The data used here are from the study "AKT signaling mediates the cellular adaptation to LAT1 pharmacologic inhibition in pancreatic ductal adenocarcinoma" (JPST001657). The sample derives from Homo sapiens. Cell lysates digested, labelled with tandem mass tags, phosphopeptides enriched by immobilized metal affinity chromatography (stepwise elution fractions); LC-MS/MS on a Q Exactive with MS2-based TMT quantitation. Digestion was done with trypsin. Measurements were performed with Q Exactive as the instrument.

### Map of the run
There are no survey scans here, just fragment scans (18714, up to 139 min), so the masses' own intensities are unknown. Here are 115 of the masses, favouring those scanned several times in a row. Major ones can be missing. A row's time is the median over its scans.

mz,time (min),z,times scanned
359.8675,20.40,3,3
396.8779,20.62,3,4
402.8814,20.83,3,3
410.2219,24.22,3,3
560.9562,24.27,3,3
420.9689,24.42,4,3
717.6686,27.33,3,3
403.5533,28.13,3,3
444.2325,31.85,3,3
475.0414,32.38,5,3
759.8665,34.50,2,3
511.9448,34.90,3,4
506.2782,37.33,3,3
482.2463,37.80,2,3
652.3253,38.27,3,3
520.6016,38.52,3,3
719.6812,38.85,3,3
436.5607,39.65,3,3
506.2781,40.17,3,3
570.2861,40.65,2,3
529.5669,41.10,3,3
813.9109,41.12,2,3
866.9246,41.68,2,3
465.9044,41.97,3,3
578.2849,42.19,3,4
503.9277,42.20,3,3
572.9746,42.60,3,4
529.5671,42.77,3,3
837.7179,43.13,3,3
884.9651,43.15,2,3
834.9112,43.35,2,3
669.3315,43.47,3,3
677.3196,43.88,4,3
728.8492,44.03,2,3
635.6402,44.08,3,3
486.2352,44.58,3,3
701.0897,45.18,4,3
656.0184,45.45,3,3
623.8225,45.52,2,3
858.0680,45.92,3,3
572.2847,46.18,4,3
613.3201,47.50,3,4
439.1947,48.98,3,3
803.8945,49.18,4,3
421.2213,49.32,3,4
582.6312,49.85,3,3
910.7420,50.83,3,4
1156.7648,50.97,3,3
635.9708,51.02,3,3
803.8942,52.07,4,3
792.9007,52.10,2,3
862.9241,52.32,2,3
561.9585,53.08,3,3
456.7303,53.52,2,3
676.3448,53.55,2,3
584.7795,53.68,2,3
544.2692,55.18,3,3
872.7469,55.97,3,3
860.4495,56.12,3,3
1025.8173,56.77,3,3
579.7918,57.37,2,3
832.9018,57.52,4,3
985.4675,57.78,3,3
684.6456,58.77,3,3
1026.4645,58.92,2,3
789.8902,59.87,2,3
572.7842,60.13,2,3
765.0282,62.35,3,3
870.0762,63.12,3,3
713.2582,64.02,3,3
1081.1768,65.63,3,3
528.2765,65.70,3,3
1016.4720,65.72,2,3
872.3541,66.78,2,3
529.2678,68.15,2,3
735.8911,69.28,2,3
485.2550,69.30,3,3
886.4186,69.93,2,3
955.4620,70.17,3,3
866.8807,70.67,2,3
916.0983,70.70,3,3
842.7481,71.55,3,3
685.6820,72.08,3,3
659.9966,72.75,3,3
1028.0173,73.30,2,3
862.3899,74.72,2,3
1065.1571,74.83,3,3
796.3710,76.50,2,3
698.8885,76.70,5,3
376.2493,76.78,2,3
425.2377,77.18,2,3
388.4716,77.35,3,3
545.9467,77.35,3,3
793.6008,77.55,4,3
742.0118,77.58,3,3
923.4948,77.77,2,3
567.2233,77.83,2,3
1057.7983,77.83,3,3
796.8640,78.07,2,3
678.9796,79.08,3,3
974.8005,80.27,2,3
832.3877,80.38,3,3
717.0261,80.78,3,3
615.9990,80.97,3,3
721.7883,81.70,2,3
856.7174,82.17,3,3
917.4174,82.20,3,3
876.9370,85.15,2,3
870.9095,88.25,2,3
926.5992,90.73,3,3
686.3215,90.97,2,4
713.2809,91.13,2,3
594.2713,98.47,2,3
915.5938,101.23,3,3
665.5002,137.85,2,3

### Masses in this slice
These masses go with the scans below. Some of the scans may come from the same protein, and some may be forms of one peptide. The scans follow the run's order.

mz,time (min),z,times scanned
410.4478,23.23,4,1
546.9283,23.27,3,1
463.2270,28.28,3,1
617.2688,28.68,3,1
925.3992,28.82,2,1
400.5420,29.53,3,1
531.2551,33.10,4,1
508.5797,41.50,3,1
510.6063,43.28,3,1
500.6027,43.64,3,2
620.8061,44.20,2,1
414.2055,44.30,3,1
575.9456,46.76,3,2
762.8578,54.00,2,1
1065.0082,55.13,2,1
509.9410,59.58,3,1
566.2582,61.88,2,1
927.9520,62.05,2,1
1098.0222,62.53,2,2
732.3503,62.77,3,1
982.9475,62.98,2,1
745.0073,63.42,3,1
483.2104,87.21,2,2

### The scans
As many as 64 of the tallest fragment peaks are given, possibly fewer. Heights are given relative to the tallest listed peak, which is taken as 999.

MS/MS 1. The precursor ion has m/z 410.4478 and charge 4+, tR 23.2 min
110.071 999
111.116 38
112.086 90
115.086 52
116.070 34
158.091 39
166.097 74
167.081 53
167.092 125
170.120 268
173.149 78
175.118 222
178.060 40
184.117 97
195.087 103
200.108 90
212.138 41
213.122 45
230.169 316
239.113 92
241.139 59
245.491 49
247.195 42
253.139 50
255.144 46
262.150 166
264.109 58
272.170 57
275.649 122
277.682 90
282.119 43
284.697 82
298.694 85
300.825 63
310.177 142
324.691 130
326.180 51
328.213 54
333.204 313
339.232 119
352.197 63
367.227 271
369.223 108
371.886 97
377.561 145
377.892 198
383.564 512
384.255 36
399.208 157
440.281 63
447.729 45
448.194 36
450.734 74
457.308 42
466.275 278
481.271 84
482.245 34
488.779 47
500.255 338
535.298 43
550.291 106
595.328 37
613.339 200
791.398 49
Peak assignments: 175.118 y1 +R, 262.150 y2 +S, 399.208 y3 +H, 200.108 y3(2+), 500.255 y4 +T, 613.339 y5 +L, 447.729 y8(2+) +SGH, 367.227 b1 +[TMT6plex]-H, 184.117 b1(2+), 481.271 b2 +N, 241.139 b2(2+), 158.091 y1-NH3, 482.245 y4-H2O, 595.328 y5-H2O, 550.291 b3-H3PO4, 275.649 b3-H3PO4(2+), 791.398 b6-H3PO4, 339.232 a1, 167.092 internal-GH-CO, 195.087 internal-GH, 239.113 internal-TH, 264.109 internal-SGH-H2O, 282.119 internal-SGH, 352.197 internal-HLT, 110.071 immonium H, 112.086 immonium R-NH3, 230.169 cleaved tag
Assignment: [TMT6plex]-HNS[Phospho]PSGHLTHSR, 99%
Source protein: Testis-expressed protein 2 (TEX2, Q8IWB9)

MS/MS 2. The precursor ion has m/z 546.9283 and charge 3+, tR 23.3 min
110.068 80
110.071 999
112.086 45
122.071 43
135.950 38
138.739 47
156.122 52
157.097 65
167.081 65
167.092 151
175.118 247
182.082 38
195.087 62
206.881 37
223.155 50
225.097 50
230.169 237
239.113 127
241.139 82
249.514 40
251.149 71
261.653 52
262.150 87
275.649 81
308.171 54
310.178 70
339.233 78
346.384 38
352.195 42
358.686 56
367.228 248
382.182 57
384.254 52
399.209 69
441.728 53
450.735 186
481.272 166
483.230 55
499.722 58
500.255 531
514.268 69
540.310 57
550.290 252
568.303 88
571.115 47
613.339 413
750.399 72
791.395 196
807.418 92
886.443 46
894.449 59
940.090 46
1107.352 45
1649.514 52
The same neutral mass as scan 1, in a different charge state and at about the same time. Shared peaks include that scan's b1, b2, b2(2+), y1, y2, y3, y4 and y5.
Peak assignments: 175.118 y1 +R, 262.150 y2 +S, 399.209 y3 +H, 500.255 y4 +T, 613.339 y5 +L, 750.399 y6 +H, 807.418 y7 +G, 894.449 y8 +S, 367.228 b1 +[TMT6plex]-H, 481.272 b2 +N, 241.139 b2(2+), 382.182 y3-NH3, 483.230 y4-NH3, 550.290 b3-H3PO4, 275.649 b3-H3PO4(2+), 791.395 b6-H3PO4, 339.233 a1, 514.268 prec-H3PO4(3+), 167.092 internal-GH-CO, 195.087 internal-GH, 223.155 internal-HL-CO, 225.097 internal-HS, 239.113 internal-TH, 251.149 internal-HL, 308.171 internal-GHL, 352.195 internal-HLT, 110.071 immonium H, 112.086 immonium R-NH3, 230.169 cleaved tag
Assignment: [TMT6plex]-HNS[Phospho]PSGHLTHSR, 90% / [TMT6plex]-HNSPS[Phospho]GHLTHSR, 5%
Too few site-determining ions to place the modification firmly.
Source protein: Testis-expressed protein 2 (TEX2, Q8IWB9)

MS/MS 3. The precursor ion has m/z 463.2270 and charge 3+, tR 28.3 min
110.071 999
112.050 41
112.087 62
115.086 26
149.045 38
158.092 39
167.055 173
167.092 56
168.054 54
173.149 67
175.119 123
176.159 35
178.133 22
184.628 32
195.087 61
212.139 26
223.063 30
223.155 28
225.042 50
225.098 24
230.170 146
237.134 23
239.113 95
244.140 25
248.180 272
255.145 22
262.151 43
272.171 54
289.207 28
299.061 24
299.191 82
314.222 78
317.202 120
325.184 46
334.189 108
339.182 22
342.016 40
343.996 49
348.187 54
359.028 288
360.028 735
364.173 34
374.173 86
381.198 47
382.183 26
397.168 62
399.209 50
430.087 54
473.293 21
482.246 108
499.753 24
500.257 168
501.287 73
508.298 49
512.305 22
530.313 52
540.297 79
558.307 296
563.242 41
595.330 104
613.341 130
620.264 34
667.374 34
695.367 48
Relative to scan 1, this peptide measures about 251.10 Da lighter. Recurring here: scan 1's y1, y2 and y3.
Peak assignments: 175.119 y1 +R, 262.151 y2 +S, 399.209 y3 +H, 317.202 b1 +[TMT6plex]-S, 501.287 b3 +PS, 558.307 b4 +G, 695.367 b5 +H, 348.187 b5(2+), 158.092 y1-NH3, 244.140 y2-H2O, 381.198 y3-H2O, 382.183 y3-NH3, 482.246 y4-H3PO4, 595.330 y5-H3PO4, 540.297 b4-H2O, 339.182 b5-H2O(2+), 289.207 a1, 473.293 a3, 530.313 a4, 667.374 a5, 110.071 immonium H, 112.087 immonium R-NH3, 230.170 cleaved tag
Assignment: [TMT6plex]-SPSGHLT[Phospho]HSR, 55% / [TMT6plex]-S[Phospho]PSGHLTHSR, 40%
Too few site-determining ions to place the modification firmly.
Source protein: Testis-expressed protein 2 (TEX2, Q8IWB9)

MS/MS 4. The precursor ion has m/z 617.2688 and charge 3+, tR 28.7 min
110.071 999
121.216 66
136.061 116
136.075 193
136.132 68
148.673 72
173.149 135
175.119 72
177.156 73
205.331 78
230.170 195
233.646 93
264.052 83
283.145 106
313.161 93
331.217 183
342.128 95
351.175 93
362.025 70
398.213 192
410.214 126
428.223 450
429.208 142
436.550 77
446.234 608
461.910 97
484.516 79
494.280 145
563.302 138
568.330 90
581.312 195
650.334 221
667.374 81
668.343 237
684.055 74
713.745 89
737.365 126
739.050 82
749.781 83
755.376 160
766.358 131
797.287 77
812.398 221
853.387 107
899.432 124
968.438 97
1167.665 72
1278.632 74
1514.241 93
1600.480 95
Peak assignments: 175.119 y1 +R, 446.234 y4 +PSS, 331.217 b1 +[TMT6plex]-T, 494.280 b2 +Y, 581.312 b3 +S, 668.343 b4 +S, 755.376 b5 +S, 812.398 b6 +G, 899.432 b7 +S, 428.223 y4-H2O, 429.208 y4-NH3, 283.145 y5-H2O(2+), 766.358 y8-H3PO4, 853.387 y9-H3PO4, 563.302 b3-H2O, 650.334 b4-H2O, 737.365 b5-H2O, 110.071 immonium H, 136.075 immonium Y, 230.170 cleaved tag
Assignment: [TMT6plex]-TYSSSGSSGGS[Phospho]HPSSR, 90%
Source protein: Abl interactor 2 (ABI2, Q9NYB9)

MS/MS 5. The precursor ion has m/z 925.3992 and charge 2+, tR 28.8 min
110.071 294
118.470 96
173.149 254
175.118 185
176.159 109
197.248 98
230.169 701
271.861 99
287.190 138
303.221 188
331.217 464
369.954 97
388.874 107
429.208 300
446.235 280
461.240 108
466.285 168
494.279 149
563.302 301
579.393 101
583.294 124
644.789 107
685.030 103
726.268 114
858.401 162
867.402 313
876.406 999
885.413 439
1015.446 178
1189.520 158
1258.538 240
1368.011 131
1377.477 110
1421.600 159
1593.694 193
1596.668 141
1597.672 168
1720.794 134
The same neutral mass as scan 4, at another charge and at about the same time. A modification may sit on another residue here, which would move the fragments between the two sites. The peaks in common include scan 4's b1, b2, y1 and y4.
Peak assignments: 175.118 y1 +R, 446.235 y4 +PSS, 583.294 y5 +H, 1015.446 y11, 1189.520 y13 +SS, 331.217 b1 +[TMT6plex]-T, 494.279 b2 +Y, 429.208 y4-NH3, 1258.538 y14-H3PO4, 1421.600 y15-H3PO4, 563.302 b3-H3PO4, 303.221 a1, 466.285 a2, 876.406 prec-H3PO4(2+), 110.071 immonium H, 230.169 cleaved tag
Assignment: [TMT6plex]-TYS[Phospho]SSGSSGGSHPSSR, 85%
Source protein: Abl interactor 2 (ABI2, Q9NYB9)

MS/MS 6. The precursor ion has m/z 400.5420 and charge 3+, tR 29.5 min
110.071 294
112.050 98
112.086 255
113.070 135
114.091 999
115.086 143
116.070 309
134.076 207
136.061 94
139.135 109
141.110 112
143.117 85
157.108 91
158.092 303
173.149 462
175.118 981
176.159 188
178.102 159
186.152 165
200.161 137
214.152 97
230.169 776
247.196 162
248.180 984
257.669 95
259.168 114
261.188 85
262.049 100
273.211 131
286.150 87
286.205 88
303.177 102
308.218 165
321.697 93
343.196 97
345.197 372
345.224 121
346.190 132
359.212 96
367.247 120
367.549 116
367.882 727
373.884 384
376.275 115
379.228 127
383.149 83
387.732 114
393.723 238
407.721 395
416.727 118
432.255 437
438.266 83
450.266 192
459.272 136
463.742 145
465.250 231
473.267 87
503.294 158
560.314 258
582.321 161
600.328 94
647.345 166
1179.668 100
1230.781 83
Peak assignments: 175.118 y1 +R, 345.224 y3 +GL, 432.255 y4 +S, 503.294 y5 +A, 560.314 y6 +G, 647.345 y7 +S, 157.108 y1-H2O, 158.092 y1-NH3, 407.721 b7-H3PO4(2+), 367.882 prec-H3PO4(3+), 112.086 immonium R-NH3, 230.169 cleaved tag
Assignment: [TMT6plex]-S[Phospho]RSGASGLR, 95%
Source protein: Isoform 2 of NHS-like protein 3 (NHSL3, Q9P206-2)

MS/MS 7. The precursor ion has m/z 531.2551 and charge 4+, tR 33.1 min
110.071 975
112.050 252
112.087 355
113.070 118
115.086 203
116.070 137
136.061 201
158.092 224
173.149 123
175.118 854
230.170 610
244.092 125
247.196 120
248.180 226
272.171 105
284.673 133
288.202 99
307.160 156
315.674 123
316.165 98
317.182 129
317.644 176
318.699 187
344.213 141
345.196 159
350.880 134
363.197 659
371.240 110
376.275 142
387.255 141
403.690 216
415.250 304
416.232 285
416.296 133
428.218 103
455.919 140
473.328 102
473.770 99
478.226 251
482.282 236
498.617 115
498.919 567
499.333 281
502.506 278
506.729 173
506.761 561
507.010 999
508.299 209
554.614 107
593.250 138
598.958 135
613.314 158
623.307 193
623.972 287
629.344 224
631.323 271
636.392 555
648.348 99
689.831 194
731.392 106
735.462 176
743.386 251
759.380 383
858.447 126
Peak assignments: 175.118 y1 +R, 363.197 y3 +TS, 478.226 y4 +D, 593.250 y5 +D, 403.690 y7(2+) +GR, 344.213 b2 +[TMT6plex]-GG, 415.250 b3 +A, 629.344 b5 +DV, 743.386 b6 +N, 158.092 y1-NH3, 506.729 y9-H3PO4(2+), 387.255 a3, 506.761 prec-H3PO4(4+), 244.092 internal-GAD, 110.071 immonium H, 112.087 immonium R-NH3, 230.170 cleaved tag, 507.010 prec-H3PO4(4+) iso1
Assignment: [TMT6plex]-GGADVNIRHS[Phospho]GRDDTSR, 99%
Source protein: U1 small nuclear ribonucleoprotein 70 kDa (SNRNP70, P08621)

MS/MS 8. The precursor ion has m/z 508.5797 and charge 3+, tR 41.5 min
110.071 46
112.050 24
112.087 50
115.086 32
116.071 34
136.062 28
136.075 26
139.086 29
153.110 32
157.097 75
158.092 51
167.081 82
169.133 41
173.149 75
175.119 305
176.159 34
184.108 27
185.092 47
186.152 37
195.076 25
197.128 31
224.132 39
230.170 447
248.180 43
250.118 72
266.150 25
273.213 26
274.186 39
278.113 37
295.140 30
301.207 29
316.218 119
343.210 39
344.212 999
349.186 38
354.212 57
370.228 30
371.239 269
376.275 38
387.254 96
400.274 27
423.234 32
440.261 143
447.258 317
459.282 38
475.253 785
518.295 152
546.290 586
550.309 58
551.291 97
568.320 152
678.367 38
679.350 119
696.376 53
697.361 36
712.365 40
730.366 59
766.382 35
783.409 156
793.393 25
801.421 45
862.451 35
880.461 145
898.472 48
Peak assignments: 175.119 y1 +R, 274.186 y2 +V, 371.239 y3 +P, 344.212 b1 +[TMT6plex]-N, 475.253 b2 +M, 546.290 b3 +A, 158.092 y1-NH3, 354.212 y3-NH3, 440.261 y4-H3PO4, 568.320 y5-H3PO4, 696.376 y6-H3PO4, 783.409 y7-H3PO4, 880.461 y8-H3PO4, 712.365 b5-H2O, 316.218 a1, 447.258 a2, 518.295 a3, 157.097 internal-PS-CO, 167.081 internal-PS-H2O, 169.133 internal-PV-CO, 185.092 internal-PS, 197.128 internal-PV, 112.087 immonium R-NH3, 230.170 cleaved tag
Assignment: [TMT6plex]-NMAPSQQS[Phospho]PVR, 99%
Source protein: Abl interactor 2 (ABI2, Q9NYB9)

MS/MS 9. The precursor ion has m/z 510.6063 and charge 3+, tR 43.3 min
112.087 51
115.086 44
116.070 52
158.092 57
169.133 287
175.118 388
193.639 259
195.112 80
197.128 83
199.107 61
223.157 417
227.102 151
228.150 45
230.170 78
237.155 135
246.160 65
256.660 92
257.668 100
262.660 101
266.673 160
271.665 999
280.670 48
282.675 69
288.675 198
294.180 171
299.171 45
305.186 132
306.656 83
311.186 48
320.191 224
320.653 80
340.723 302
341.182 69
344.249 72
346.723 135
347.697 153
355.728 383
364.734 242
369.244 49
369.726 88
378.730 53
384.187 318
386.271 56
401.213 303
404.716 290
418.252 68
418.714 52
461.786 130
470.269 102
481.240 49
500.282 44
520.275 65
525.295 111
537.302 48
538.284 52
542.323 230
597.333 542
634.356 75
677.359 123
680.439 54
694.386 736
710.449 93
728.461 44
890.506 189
Peak assignments: 175.118 y1 +R, 401.213 y3 +PE, 500.282 y4 +V, 597.333 y5 +P, 299.171 y5(2+), 694.386 y6 +P, 347.697 y6(2+), 890.506 y8 +PV, 386.271 b1 +[TMT6plex]-R, 193.639 b1(2+), 237.155 b2(2+) +S, 320.653 b3(2+) +S[Phospho], 418.714 b5(2+) +PV, 158.092 y1-NH3, 384.187 y3-NH3, 677.359 y6-NH3, 228.150 b2-H2O(2+), 542.323 b3-H3PO4, 271.665 b3-H3PO4(2+), 320.191 b4-H3PO4(2+), 369.726 b5-H3PO4(2+), 418.252 b6-H3PO4(2+), 169.133 internal-PV-CO, 195.112 internal-PP, 197.128 internal-PV, 199.107 internal-PE-CO, 227.102 internal-PE, 294.180 internal-PVP, 520.275 internal-PPVPE, 112.087 immonium R-NH3, 230.170 cleaved tag
Assignment: [TMT6plex]-RSS[Phospho]PVPPVPER, 90% / [TMT6plex]-RS[Phospho]SPVPPVPER, 10%
Too few site-determining ions to place the modification firmly.
Source protein: Protein FAM83H (FAM83H, Q6ZRV2)

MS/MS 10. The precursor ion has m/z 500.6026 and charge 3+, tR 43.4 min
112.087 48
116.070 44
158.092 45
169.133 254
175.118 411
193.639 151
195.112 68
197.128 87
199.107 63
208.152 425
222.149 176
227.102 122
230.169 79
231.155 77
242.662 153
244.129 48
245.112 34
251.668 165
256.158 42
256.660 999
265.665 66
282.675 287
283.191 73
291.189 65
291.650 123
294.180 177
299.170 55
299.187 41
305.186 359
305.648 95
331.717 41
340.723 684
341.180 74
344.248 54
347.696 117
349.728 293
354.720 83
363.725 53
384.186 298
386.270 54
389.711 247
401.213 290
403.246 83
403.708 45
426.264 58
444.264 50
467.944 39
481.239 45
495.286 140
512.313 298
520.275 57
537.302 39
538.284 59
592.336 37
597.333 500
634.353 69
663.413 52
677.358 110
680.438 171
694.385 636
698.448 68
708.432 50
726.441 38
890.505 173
Peak assignments: 175.118 y1 +R, 401.213 y3 +PE, 597.333 y5 +PV, 299.170 y5(2+), 694.385 y6 +P, 347.696 y6(2+), 890.505 y8 +PV, 386.270 b1 +[TMT6plex]-R, 193.639 b1(2+), 222.149 b2(2+) +G, 305.648 b3(2+) +S[Phospho], 403.708 b5(2+) +PV, 158.092 y1-NH3, 384.186 y3-NH3, 677.358 y6-NH3, 426.264 b2-NH3, 512.313 b3-H3PO4, 256.660 b3-H3PO4(2+), 305.186 b4-H3PO4(2+), 708.432 b5-H3PO4, 354.720 b5-H3PO4(2+), 403.246 b6-H3PO4(2+), 467.944 prec-H3PO4(3+), 169.133 internal-PV-CO, 195.112 internal-PP, 197.128 internal-PV, 199.107 internal-PE-CO, 227.102 internal-PE, 294.180 internal-PVP, 520.275 internal-PPVPE, 112.087 immonium R-NH3, 230.169 cleaved tag
Assignment: [TMT6plex]-RGS[Phospho]PVPPVPER, 99%
Source protein: Protein FAM83H (FAM83H, Q6ZRV2)

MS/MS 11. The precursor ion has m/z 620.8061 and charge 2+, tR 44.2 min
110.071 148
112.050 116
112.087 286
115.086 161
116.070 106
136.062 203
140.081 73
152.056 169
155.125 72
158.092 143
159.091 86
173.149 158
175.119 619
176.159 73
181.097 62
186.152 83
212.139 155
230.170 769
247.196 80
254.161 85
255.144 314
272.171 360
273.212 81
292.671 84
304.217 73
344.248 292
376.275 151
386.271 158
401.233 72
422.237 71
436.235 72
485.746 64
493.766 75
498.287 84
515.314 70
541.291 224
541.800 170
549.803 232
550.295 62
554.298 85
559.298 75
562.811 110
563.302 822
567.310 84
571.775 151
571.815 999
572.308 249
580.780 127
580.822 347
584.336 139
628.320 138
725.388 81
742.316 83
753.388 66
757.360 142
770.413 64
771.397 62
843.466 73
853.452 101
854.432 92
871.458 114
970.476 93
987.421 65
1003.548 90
Peak assignments: 175.119 y1 +R, 272.171 y2 +P, 386.271 b1 +[TMT6plex]-R, 515.314 b2 +E, 158.092 y1-NH3, 254.161 y2-H2O, 255.144 y2-NH3, 541.291 y4-H3PO4, 628.320 y5-H3PO4, 757.360 y6-H3PO4, 498.287 b2-NH3, 584.336 b3-H2O, 770.413 b4-H2O, 771.397 b4-NH3, 871.458 b5-H3PO4, 436.235 b5-H3PO4(2+), 571.815 prec-H3PO4(2+), 112.087 immonium R-NH3, 159.091 immonium W, 230.170 cleaved tag
Assignment: [TMT6plex]-RESWT[Phospho]PR, 70% / [TMT6plex]-RES[Phospho]WTPR, 30%
Too few site-determining ions to place the modification firmly.
Source protein: Zinc finger FYVE domain-containing protein 26 (ZFYVE26, Q68DK2)

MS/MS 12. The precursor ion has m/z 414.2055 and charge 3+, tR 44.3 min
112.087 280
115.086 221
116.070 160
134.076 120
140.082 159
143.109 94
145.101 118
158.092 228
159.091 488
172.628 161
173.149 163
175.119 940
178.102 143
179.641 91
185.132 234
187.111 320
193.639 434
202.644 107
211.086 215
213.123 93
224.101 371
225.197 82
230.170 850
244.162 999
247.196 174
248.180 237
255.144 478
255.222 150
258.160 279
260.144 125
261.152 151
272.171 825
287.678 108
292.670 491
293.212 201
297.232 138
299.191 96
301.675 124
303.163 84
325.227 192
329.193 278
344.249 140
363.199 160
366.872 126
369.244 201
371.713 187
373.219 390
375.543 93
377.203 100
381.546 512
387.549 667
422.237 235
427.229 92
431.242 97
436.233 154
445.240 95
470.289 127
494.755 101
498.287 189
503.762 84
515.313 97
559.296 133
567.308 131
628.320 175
Peak assignments: 175.119 y1 +R, 272.171 y2 +P, 373.219 y3 +T, 187.111 y3(2+), 559.296 y4 +W, 193.639 b1(2+) +[TMT6plex]-R, 515.313 b2 +E, 258.160 b2(2+), 158.092 y1-NH3, 255.144 y2-NH3, 628.320 y5-H3PO4, 498.287 b2-NH3, 292.670 b3-H3PO4(2+), 436.233 b5-H3PO4(2+), 381.546 prec-H3PO4(3+), 112.087 immonium R-NH3, 159.091 immonium W, 230.170 cleaved tag
Assignment: [TMT6plex]-RES[Phospho]WTPR, 99%
Source protein: Zinc finger FYVE domain-containing protein 26 (ZFYVE26, Q68DK2)

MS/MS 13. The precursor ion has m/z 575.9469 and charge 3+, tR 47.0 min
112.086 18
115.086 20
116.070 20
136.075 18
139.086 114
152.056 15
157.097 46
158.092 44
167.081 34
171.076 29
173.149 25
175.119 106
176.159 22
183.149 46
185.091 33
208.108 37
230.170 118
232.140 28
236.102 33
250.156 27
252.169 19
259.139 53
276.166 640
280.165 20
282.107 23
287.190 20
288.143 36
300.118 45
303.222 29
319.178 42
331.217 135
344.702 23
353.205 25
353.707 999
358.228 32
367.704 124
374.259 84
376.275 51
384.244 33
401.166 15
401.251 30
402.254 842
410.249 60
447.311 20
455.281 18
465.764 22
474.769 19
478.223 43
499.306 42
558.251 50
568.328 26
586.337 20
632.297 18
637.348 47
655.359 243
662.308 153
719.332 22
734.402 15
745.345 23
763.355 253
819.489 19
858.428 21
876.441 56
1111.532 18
Peak assignments: 175.119 y1 +R, 276.166 y2 +T, 478.223 y4 +SD, 288.143 y5(2+) +P, 662.308 y6 +S, 763.355 y7 +T, 876.441 y8 +L, 331.217 b1 +[TMT6plex]-T, 402.254 b2 +A, 499.306 b3 +P, 586.337 b4 +S, 158.092 y1-NH3, 259.139 y2-NH3, 558.251 y5-NH3, 745.345 y7-H2O, 858.428 y8-H2O, 384.244 b2-H2O, 568.328 b4-H2O, 655.359 b5-H3PO4, 303.222 a1, 374.259 a2, 157.097 internal-PS-CO, 167.081 internal-PS-H2O, 185.091 internal-PS, 282.107 internal-PSD-H2O, 300.118 internal-PSD, 401.166 internal-PSDT, 112.086 immonium R-NH3, 230.170 cleaved tag
Assignment: [TMT6plex]-TAPSS[Phospho]PLTSPSDTR, 98%
Source protein: Testis-expressed protein 2 (TEX2, Q8IWB9)

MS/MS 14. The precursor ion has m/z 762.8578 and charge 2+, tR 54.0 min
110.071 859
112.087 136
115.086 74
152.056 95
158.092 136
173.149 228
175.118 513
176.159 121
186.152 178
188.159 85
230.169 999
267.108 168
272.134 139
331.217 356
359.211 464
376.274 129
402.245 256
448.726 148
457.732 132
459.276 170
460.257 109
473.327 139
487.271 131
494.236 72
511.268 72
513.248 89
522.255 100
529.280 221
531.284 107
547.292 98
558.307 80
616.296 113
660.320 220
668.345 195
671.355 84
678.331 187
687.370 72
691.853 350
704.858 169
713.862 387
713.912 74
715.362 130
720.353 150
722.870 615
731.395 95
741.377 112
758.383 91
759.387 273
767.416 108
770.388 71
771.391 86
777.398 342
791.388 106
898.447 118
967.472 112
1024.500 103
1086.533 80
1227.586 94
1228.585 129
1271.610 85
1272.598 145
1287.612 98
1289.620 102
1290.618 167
Peak assignments: 175.118 y1 +R, 402.245 y3 +LN, 531.284 y4 +E, 668.345 y5 +H, 767.416 y6 +V, 898.447 y7 +M, 359.211 b1 +[TMT6plex]-E, 460.257 b2 +T, 158.092 y1-NH3, 272.134 y2-NH3, 967.472 y8-H3PO4, 529.280 b3-H3PO4, 660.320 b4-H3PO4, 759.387 b5-H3PO4, 448.726 b6-H3PO4(2+), 513.248 b7-H3PO4(2+), 331.217 a1, 713.862 prec-H3PO4(2+), 267.108 internal-HE, 494.236 internal-HELN, 110.071 immonium H, 112.087 immonium R-NH3, 230.169 cleaved tag
Assignment: [TMT6plex]-ETS[Phospho]MVHELNR, 99%
Source protein: Protein transport protein Sec61 subunit alpha isoform 1 (SEC61A1, P61619)

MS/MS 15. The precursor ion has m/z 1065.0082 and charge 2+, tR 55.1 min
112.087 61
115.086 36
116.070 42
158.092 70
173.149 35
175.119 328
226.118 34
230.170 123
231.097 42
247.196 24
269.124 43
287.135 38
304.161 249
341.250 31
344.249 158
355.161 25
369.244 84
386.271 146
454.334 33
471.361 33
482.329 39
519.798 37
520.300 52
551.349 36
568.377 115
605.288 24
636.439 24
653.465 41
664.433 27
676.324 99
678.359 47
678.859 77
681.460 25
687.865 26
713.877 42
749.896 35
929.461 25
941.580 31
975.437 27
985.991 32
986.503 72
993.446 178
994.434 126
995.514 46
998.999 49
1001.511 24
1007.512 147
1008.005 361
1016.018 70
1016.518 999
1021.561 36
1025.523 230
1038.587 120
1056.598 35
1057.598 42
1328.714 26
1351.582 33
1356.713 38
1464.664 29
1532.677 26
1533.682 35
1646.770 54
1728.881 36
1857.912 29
Peak assignments: 175.119 y1 +R, 304.161 y2 +E, 605.288 y5 +ATE, 676.324 y6 +A, 993.446 y9 +STE, 386.271 b1 +[TMT6plex]-R, 158.092 y1-NH3, 287.135 y2-NH3, 975.437 y9-H2O, 1532.677 y15-H3PO4, 482.329 b2-NH3, 568.377 b3-H3PO4, 681.460 b4-H3PO4, 1038.587 b8-H3PO4, 519.798 b8-H3PO4(2+), 678.359 b11-H3PO4(2+), 713.877 b12-H3PO4(2+), 471.361 a2, 1016.018 prec-H3PO4(2+), 112.087 immonium R-NH3, 230.170 cleaved tag, 678.859 b11-H3PO4(2+) iso1, 1533.682 y15-H3PO4 iso1
Assignment: [TMT6plex]-RLS[Phospho]LGQGDSTEAATEER, 98%
Source protein: Protein FAM83H (FAM83H, Q6ZRV2)

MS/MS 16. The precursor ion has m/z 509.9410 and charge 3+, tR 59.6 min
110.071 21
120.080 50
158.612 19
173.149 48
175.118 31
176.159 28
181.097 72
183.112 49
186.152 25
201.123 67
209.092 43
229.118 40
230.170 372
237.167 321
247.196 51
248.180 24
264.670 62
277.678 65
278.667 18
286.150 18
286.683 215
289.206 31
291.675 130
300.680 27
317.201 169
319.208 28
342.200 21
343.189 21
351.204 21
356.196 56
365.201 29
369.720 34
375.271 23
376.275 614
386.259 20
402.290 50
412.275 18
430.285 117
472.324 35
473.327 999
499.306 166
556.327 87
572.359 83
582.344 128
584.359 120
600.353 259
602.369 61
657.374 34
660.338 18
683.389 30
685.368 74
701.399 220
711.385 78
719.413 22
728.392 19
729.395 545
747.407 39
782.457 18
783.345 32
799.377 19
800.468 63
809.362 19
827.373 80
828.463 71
Peak assignments: 376.275 y1 +K[TMT6plex], 473.327 y2 +P, 237.167 y2(2+), 602.369 y3 +E, 317.201 b1 +[TMT6plex]-S, 430.285 b2 +L, 827.373 b5 +S[Phospho]TE, 584.359 y3-H2O, 412.275 b2-H2O, 499.306 b3-H3PO4, 600.353 b4-H3PO4, 729.395 b5-H3PO4, 809.362 b5-H2O, 828.463 b6-H3PO4, 289.206 a1, 402.290 a2, 799.377 a5, 201.123 internal-EV-CO, 229.118 internal-EV, 230.170 cleaved tag
Assignment: [TMT6plex]-SLS[Phospho]TEVEPK[TMT6plex], 90% / [TMT6plex]-SLST[Phospho]EVEPK[TMT6plex], 10%
Too few site-determining ions to place the modification firmly.
Source protein: Testis-expressed protein 2 (TEX2, Q8IWB9)

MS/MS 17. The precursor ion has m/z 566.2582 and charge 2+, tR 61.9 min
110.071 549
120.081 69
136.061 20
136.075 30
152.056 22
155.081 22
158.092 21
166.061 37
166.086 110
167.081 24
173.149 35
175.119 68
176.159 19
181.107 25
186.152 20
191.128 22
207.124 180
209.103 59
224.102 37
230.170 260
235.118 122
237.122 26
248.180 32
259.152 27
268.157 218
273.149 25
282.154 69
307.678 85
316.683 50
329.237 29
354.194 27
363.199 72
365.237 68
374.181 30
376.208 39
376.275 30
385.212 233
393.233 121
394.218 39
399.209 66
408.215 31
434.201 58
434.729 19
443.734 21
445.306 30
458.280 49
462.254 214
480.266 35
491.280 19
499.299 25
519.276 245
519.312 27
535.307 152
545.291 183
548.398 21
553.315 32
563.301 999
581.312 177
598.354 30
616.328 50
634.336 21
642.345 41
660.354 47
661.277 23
Peak assignments: 166.086 y1 +F, 237.122 y2 +A, 374.181 y3 +H, 393.233 b1 +[TMT6plex]-Y, 480.266 b2 +S, 661.277 b3 +T[Phospho], 462.254 b2-H2O, 563.301 b3-H3PO4, 660.354 b4-H3PO4, 399.209 b5-H3PO4(2+), 434.729 b6-H3PO4(2+), 365.237 a1, 181.107 internal-HA-CO, 207.124 internal-PH-CO, 209.103 internal-HA, 235.118 internal-PH, 110.071 immonium H, 120.081 immonium F, 136.075 immonium Y, 230.170 cleaved tag
Assignment: [TMT6plex]-YST[Phospho]PHAF, 85% / [TMT6plex]-YS[Phospho]TPHAF, 10%
Too few site-determining ions to place the modification firmly.
Source protein: RAF proto-oncogene serine/threonine-protein kinase (RAF1, P04049)

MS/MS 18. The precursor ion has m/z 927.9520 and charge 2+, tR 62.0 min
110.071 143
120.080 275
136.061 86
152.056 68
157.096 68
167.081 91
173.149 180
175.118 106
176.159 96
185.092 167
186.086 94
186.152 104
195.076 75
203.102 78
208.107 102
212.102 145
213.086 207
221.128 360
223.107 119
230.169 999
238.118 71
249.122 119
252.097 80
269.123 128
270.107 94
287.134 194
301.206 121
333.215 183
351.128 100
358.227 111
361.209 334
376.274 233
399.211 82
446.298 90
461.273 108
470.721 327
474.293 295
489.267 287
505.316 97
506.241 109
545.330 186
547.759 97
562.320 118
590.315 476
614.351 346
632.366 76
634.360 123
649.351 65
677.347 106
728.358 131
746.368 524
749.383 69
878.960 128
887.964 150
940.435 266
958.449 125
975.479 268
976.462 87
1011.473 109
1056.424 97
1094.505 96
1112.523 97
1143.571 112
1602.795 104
Peak assignments: 376.274 y1 +K[TMT6plex], 505.316 y2 +E, 634.360 y3 +E, 749.383 y4 +D, 975.479 y6 +PE, 1143.571 y8 +PA, 361.209 b1 +[TMT6plex]-M, 474.293 b2 +L, 545.330 b3 +A, 958.449 y6-NH3, 614.351 b4-H3PO4, 333.215 a1, 446.298 a2, 878.960 prec-H3PO4(2+), 230.169 cleaved tag
Assignment: [TMT6plex]-MLAS[Phospho]PAPEDEEK[TMT6plex], 99%
Source protein: TBC1 domain family member 16 (TBC1D16, Q8TBP0)

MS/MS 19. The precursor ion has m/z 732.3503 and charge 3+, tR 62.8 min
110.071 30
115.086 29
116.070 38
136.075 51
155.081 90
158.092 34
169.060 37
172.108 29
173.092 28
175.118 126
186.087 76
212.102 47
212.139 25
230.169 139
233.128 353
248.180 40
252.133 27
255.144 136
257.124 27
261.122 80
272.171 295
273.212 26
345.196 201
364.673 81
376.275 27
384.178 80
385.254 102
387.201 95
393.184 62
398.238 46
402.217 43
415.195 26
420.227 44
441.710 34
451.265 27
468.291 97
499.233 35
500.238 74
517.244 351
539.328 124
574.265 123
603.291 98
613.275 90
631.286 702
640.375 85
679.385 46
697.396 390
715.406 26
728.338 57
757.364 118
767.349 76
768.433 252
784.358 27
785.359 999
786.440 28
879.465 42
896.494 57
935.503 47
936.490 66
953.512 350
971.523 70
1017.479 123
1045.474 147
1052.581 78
Peak assignments: 175.118 y1 +R, 345.196 b1 +[TMT6plex]-D, 402.217 b2 +G, 517.244 b3 +D, 574.265 b4 +G, 631.286 b5 +G, 158.092 y1-NH3, 499.233 b3-H2O, 613.275 b5-H2O, 603.291 a5, 230.169 cleaved tag, 500.238 b3-H2O iso1
Assignment: [TMT6plex]-DGDGGRRDVPGT[Phospho]LMEPGR as its M+1 isotope, 40%
Source protein: Serine/threonine-protein kinase WNK2 (WNK2, Q9Y3S1), if the peptide is right

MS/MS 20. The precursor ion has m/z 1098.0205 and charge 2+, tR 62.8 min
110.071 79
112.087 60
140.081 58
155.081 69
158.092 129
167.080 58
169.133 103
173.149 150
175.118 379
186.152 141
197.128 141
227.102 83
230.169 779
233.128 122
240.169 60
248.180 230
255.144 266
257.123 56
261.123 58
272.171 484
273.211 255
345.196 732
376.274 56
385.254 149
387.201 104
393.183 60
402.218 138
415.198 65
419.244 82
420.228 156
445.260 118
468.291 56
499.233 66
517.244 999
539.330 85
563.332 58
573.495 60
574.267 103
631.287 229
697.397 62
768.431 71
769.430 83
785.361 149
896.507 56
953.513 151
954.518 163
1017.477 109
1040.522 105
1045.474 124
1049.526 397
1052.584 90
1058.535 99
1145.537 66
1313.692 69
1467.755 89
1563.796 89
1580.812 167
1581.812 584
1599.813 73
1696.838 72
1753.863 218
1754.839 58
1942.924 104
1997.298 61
Peak assignments: 175.118 y1 +R, 345.196 b1 +[TMT6plex]-D, 402.218 b2 +G, 517.244 b3 +D, 574.267 b4 +G, 631.287 b5 +G, 158.092 y1-NH3, 499.233 b3-H2O, 112.087 immonium R-NH3, 230.169 cleaved tag
Assignment: [TMT6plex]-DGDGGRRDVPGT[Phospho]LMEPGR as its M+1 isotope, 65% / [TMT6plex]-DGDGGRRDVPGT[Phospho]LMEGPR as its M+1 isotope, 5%
The order of two neighbouring residues is in doubt.
Source protein: Serine/threonine-protein kinase WNK2 (WNK2, Q9Y3S1), if the peptide is right

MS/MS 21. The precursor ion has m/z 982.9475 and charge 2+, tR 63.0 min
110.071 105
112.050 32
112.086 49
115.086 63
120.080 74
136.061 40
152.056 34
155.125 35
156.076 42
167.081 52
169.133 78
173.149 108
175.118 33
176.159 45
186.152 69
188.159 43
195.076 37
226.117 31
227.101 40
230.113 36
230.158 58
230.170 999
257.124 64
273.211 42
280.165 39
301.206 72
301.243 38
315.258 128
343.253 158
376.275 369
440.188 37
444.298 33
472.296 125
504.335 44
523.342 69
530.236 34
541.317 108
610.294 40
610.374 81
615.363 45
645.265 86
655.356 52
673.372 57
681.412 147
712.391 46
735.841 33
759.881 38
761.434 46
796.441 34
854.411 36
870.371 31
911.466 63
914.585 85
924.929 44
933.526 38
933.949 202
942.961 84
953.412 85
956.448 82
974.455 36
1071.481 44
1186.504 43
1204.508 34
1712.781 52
Peak assignments: 376.275 y1 +K[TMT6plex], 523.342 y2 +F, 610.374 y3 +S, 681.412 y4 +A, 796.441 y5 +D, 911.466 y6 +D, 343.253 b1 +[TMT6plex]-I, 472.296 b2 +E, 541.317 b3-H3PO4, 956.448 b7-H3PO4, 1071.481 b8-H3PO4, 1186.504 b9-H3PO4, 315.258 a1, 444.298 a2, 933.949 prec-H3PO4(2+), 120.080 immonium F, 230.170 cleaved tag
Assignment: [TMT6plex]-IES[Phospho]GNEDDDASFK[TMT6plex], 99%
Source protein: Eukaryotic translation initiation factor 5B (EIF5B, O60841)

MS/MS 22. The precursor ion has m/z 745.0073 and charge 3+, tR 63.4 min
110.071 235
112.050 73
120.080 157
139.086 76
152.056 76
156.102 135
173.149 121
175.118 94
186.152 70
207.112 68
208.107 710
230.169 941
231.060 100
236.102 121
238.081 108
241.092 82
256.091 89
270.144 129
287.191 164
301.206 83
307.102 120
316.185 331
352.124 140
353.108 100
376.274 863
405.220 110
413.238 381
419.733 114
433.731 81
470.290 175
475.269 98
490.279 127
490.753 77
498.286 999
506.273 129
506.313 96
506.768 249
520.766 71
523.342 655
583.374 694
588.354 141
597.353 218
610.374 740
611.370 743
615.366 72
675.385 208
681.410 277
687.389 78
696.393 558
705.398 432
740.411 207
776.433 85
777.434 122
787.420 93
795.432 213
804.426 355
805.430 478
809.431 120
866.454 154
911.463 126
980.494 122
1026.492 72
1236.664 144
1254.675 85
Against scan 21, this peptide measures about 268.12 Da heavier. The peaks in common include that scan's y1, y2, y3, y4 and y6. Shifted by that mass: scan 21's b1 to 611.370 (b4 here), b2 to 740.411 (b5 here).
Peak assignments: 376.274 y1 +K[TMT6plex], 523.342 y2 +F, 610.374 y3 +S, 681.410 y4 +A, 911.463 y6 +DD, 1026.492 y7 +D, 287.191 b1 +[TMT6plex]-G, 498.286 b3 +PN, 611.370 b4 +I, 740.411 b5 +E, 506.313 y2-NH3, 809.431 b6-H3PO4, 866.454 b7-H3PO4, 980.494 b8-H3PO4, 470.290 a3, 583.374 a4, 120.080 immonium F, 230.169 cleaved tag
Assignment: [TMT6plex]-GPNIES[Phospho]GNEDDDASFK[TMT6plex], 99%
Source protein: Eukaryotic translation initiation factor 5B (EIF5B, O60841)

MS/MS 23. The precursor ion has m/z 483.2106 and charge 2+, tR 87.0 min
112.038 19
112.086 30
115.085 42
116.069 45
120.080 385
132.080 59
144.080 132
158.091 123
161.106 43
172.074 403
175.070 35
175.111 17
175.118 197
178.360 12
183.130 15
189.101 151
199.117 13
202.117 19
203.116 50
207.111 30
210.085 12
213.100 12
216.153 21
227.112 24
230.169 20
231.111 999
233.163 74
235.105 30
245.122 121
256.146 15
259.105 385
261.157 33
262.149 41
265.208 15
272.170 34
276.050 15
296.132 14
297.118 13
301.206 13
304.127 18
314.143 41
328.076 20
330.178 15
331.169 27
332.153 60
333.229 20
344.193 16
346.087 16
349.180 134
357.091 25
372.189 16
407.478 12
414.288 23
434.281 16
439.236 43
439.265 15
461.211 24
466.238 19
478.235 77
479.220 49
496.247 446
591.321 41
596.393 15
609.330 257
Peak assignments: 175.118 y1 +R, 262.149 y2 +S, 349.180 y3 +S, 496.247 y4 +F, 609.330 y5 +L, 158.091 y1-NH3, 245.122 y2-NH3, 331.169 y3-H2O, 332.153 y3-NH3, 478.235 y4-H2O, 479.220 y4-NH3, 591.321 y5-H2O, 259.105 b2-H3PO4, 372.189 b3-H3PO4, 175.070 internal-SS, 207.111 internal-FS-CO, 233.163 internal-FL-CO, 235.105 internal-FS, 261.157 internal-FL, 112.086 immonium R-NH3, 120.080 immonium F
Assignment: [Acetyl]-S[Phospho]FLFSSR, 99%
Source protein: MOB kinase activator 1A (MOB1A, Q9H8S9)

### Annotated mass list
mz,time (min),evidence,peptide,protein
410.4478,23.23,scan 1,[TMT6plex]-HNS[Phospho]PSGHLTHSR,TEX2
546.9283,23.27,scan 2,[TMT6plex]-HNS[Phospho]PSGHLTHSR (site uncertain),TEX2
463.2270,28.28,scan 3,[TMT6plex]-SPSGHLT[Phospho]HSR (site uncertain),TEX2
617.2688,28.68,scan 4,[TMT6plex]-TYSSSGSSGGS[Phospho]HPSSR,ABI2
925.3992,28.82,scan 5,[TMT6plex]-TYS[Phospho]SSGSSGGSHPSSR,ABI2
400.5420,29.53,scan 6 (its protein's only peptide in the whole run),[TMT6plex]-S[Phospho]RSGASGLR,NHSL3 (rests on one peptide)
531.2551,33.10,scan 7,[TMT6plex]-GGADVNIRHS[Phospho]GRDDTSR,SNRNP70
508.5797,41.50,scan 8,[TMT6plex]-NMAPSQQS[Phospho]PVR,ABI2
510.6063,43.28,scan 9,[TMT6plex]-RSS[Phospho]PVPPVPER (site uncertain),FAM83H
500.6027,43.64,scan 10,[TMT6plex]-RGS[Phospho]PVPPVPER,FAM83H
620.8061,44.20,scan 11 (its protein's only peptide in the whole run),[TMT6plex]-RESWT[Phospho]PR (site uncertain),ZFYVE26 (rests on one peptide)
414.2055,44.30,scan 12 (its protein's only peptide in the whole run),[TMT6plex]-RES[Phospho]WTPR,ZFYVE26 (rests on one peptide)
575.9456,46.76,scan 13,[TMT6plex]-TAPSS[Phospho]PLTSPSDTR,TEX2
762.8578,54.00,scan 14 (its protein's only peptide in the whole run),[TMT6plex]-ETS[Phospho]MVHELNR,SEC61A1 (rests on one peptide)
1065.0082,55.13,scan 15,[TMT6plex]-RLS[Phospho]LGQGDSTEAATEER,FAM83H
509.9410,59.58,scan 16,[TMT6plex]-SLS[Phospho]TEVEPK[TMT6plex] (site uncertain),TEX2
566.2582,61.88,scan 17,[TMT6plex]-YST[Phospho]PHAF (site uncertain),RAF1
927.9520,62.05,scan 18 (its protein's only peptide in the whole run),[TMT6plex]-MLAS[Phospho]PAPEDEEK[TMT6plex],TBC1D16 (rests on one peptide)
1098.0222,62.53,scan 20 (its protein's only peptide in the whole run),[TMT6plex]-DGDGGRRDVPGT[Phospho]LMEPGR as its M+1 isotope (uncertain),"WNK2, if the peptide is right (rests on one peptide)"
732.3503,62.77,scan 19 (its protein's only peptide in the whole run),[TMT6plex]-DGDGGRRDVPGT[Phospho]LMEPGR as its M+1 isotope (only a guess),"WNK2, if the peptide is right (rests on one peptide)"
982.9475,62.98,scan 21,[TMT6plex]-IES[Phospho]GNEDDDASFK[TMT6plex],EIF5B
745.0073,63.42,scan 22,[TMT6plex]-GPNIES[Phospho]GNEDDDASFK[TMT6plex],EIF5B
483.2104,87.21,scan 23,[Acetyl]-S[Phospho]FLFSSR,MOB1A

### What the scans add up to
- Scans 1, 2, 3, 13 and 16: 4 peptides of Testis-expressed protein 2 (TEX2, Q8IWB9). These scans cover residues 194-202, 262-275 and 734-745 of its 1127 residues.
- Scans 4, 5 and 8: 2 peptides of Abl interactor 2 (ABI2, Q9NYB9). These scans cover residues 220-230 and 240-255 of its 513 residues.
- Scans 9, 10 and 15: 3 peptides of Protein FAM83H (FAM83H, Q6ZRV2). These scans cover residues 912-933 and 1001-1017 of its 1179 residues.
- Scans 21 and 22: 2 peptides of Eukaryotic translation initiation factor 5B (EIF5B, O60841). These scans cover residues 209-224 of its 1220 residues.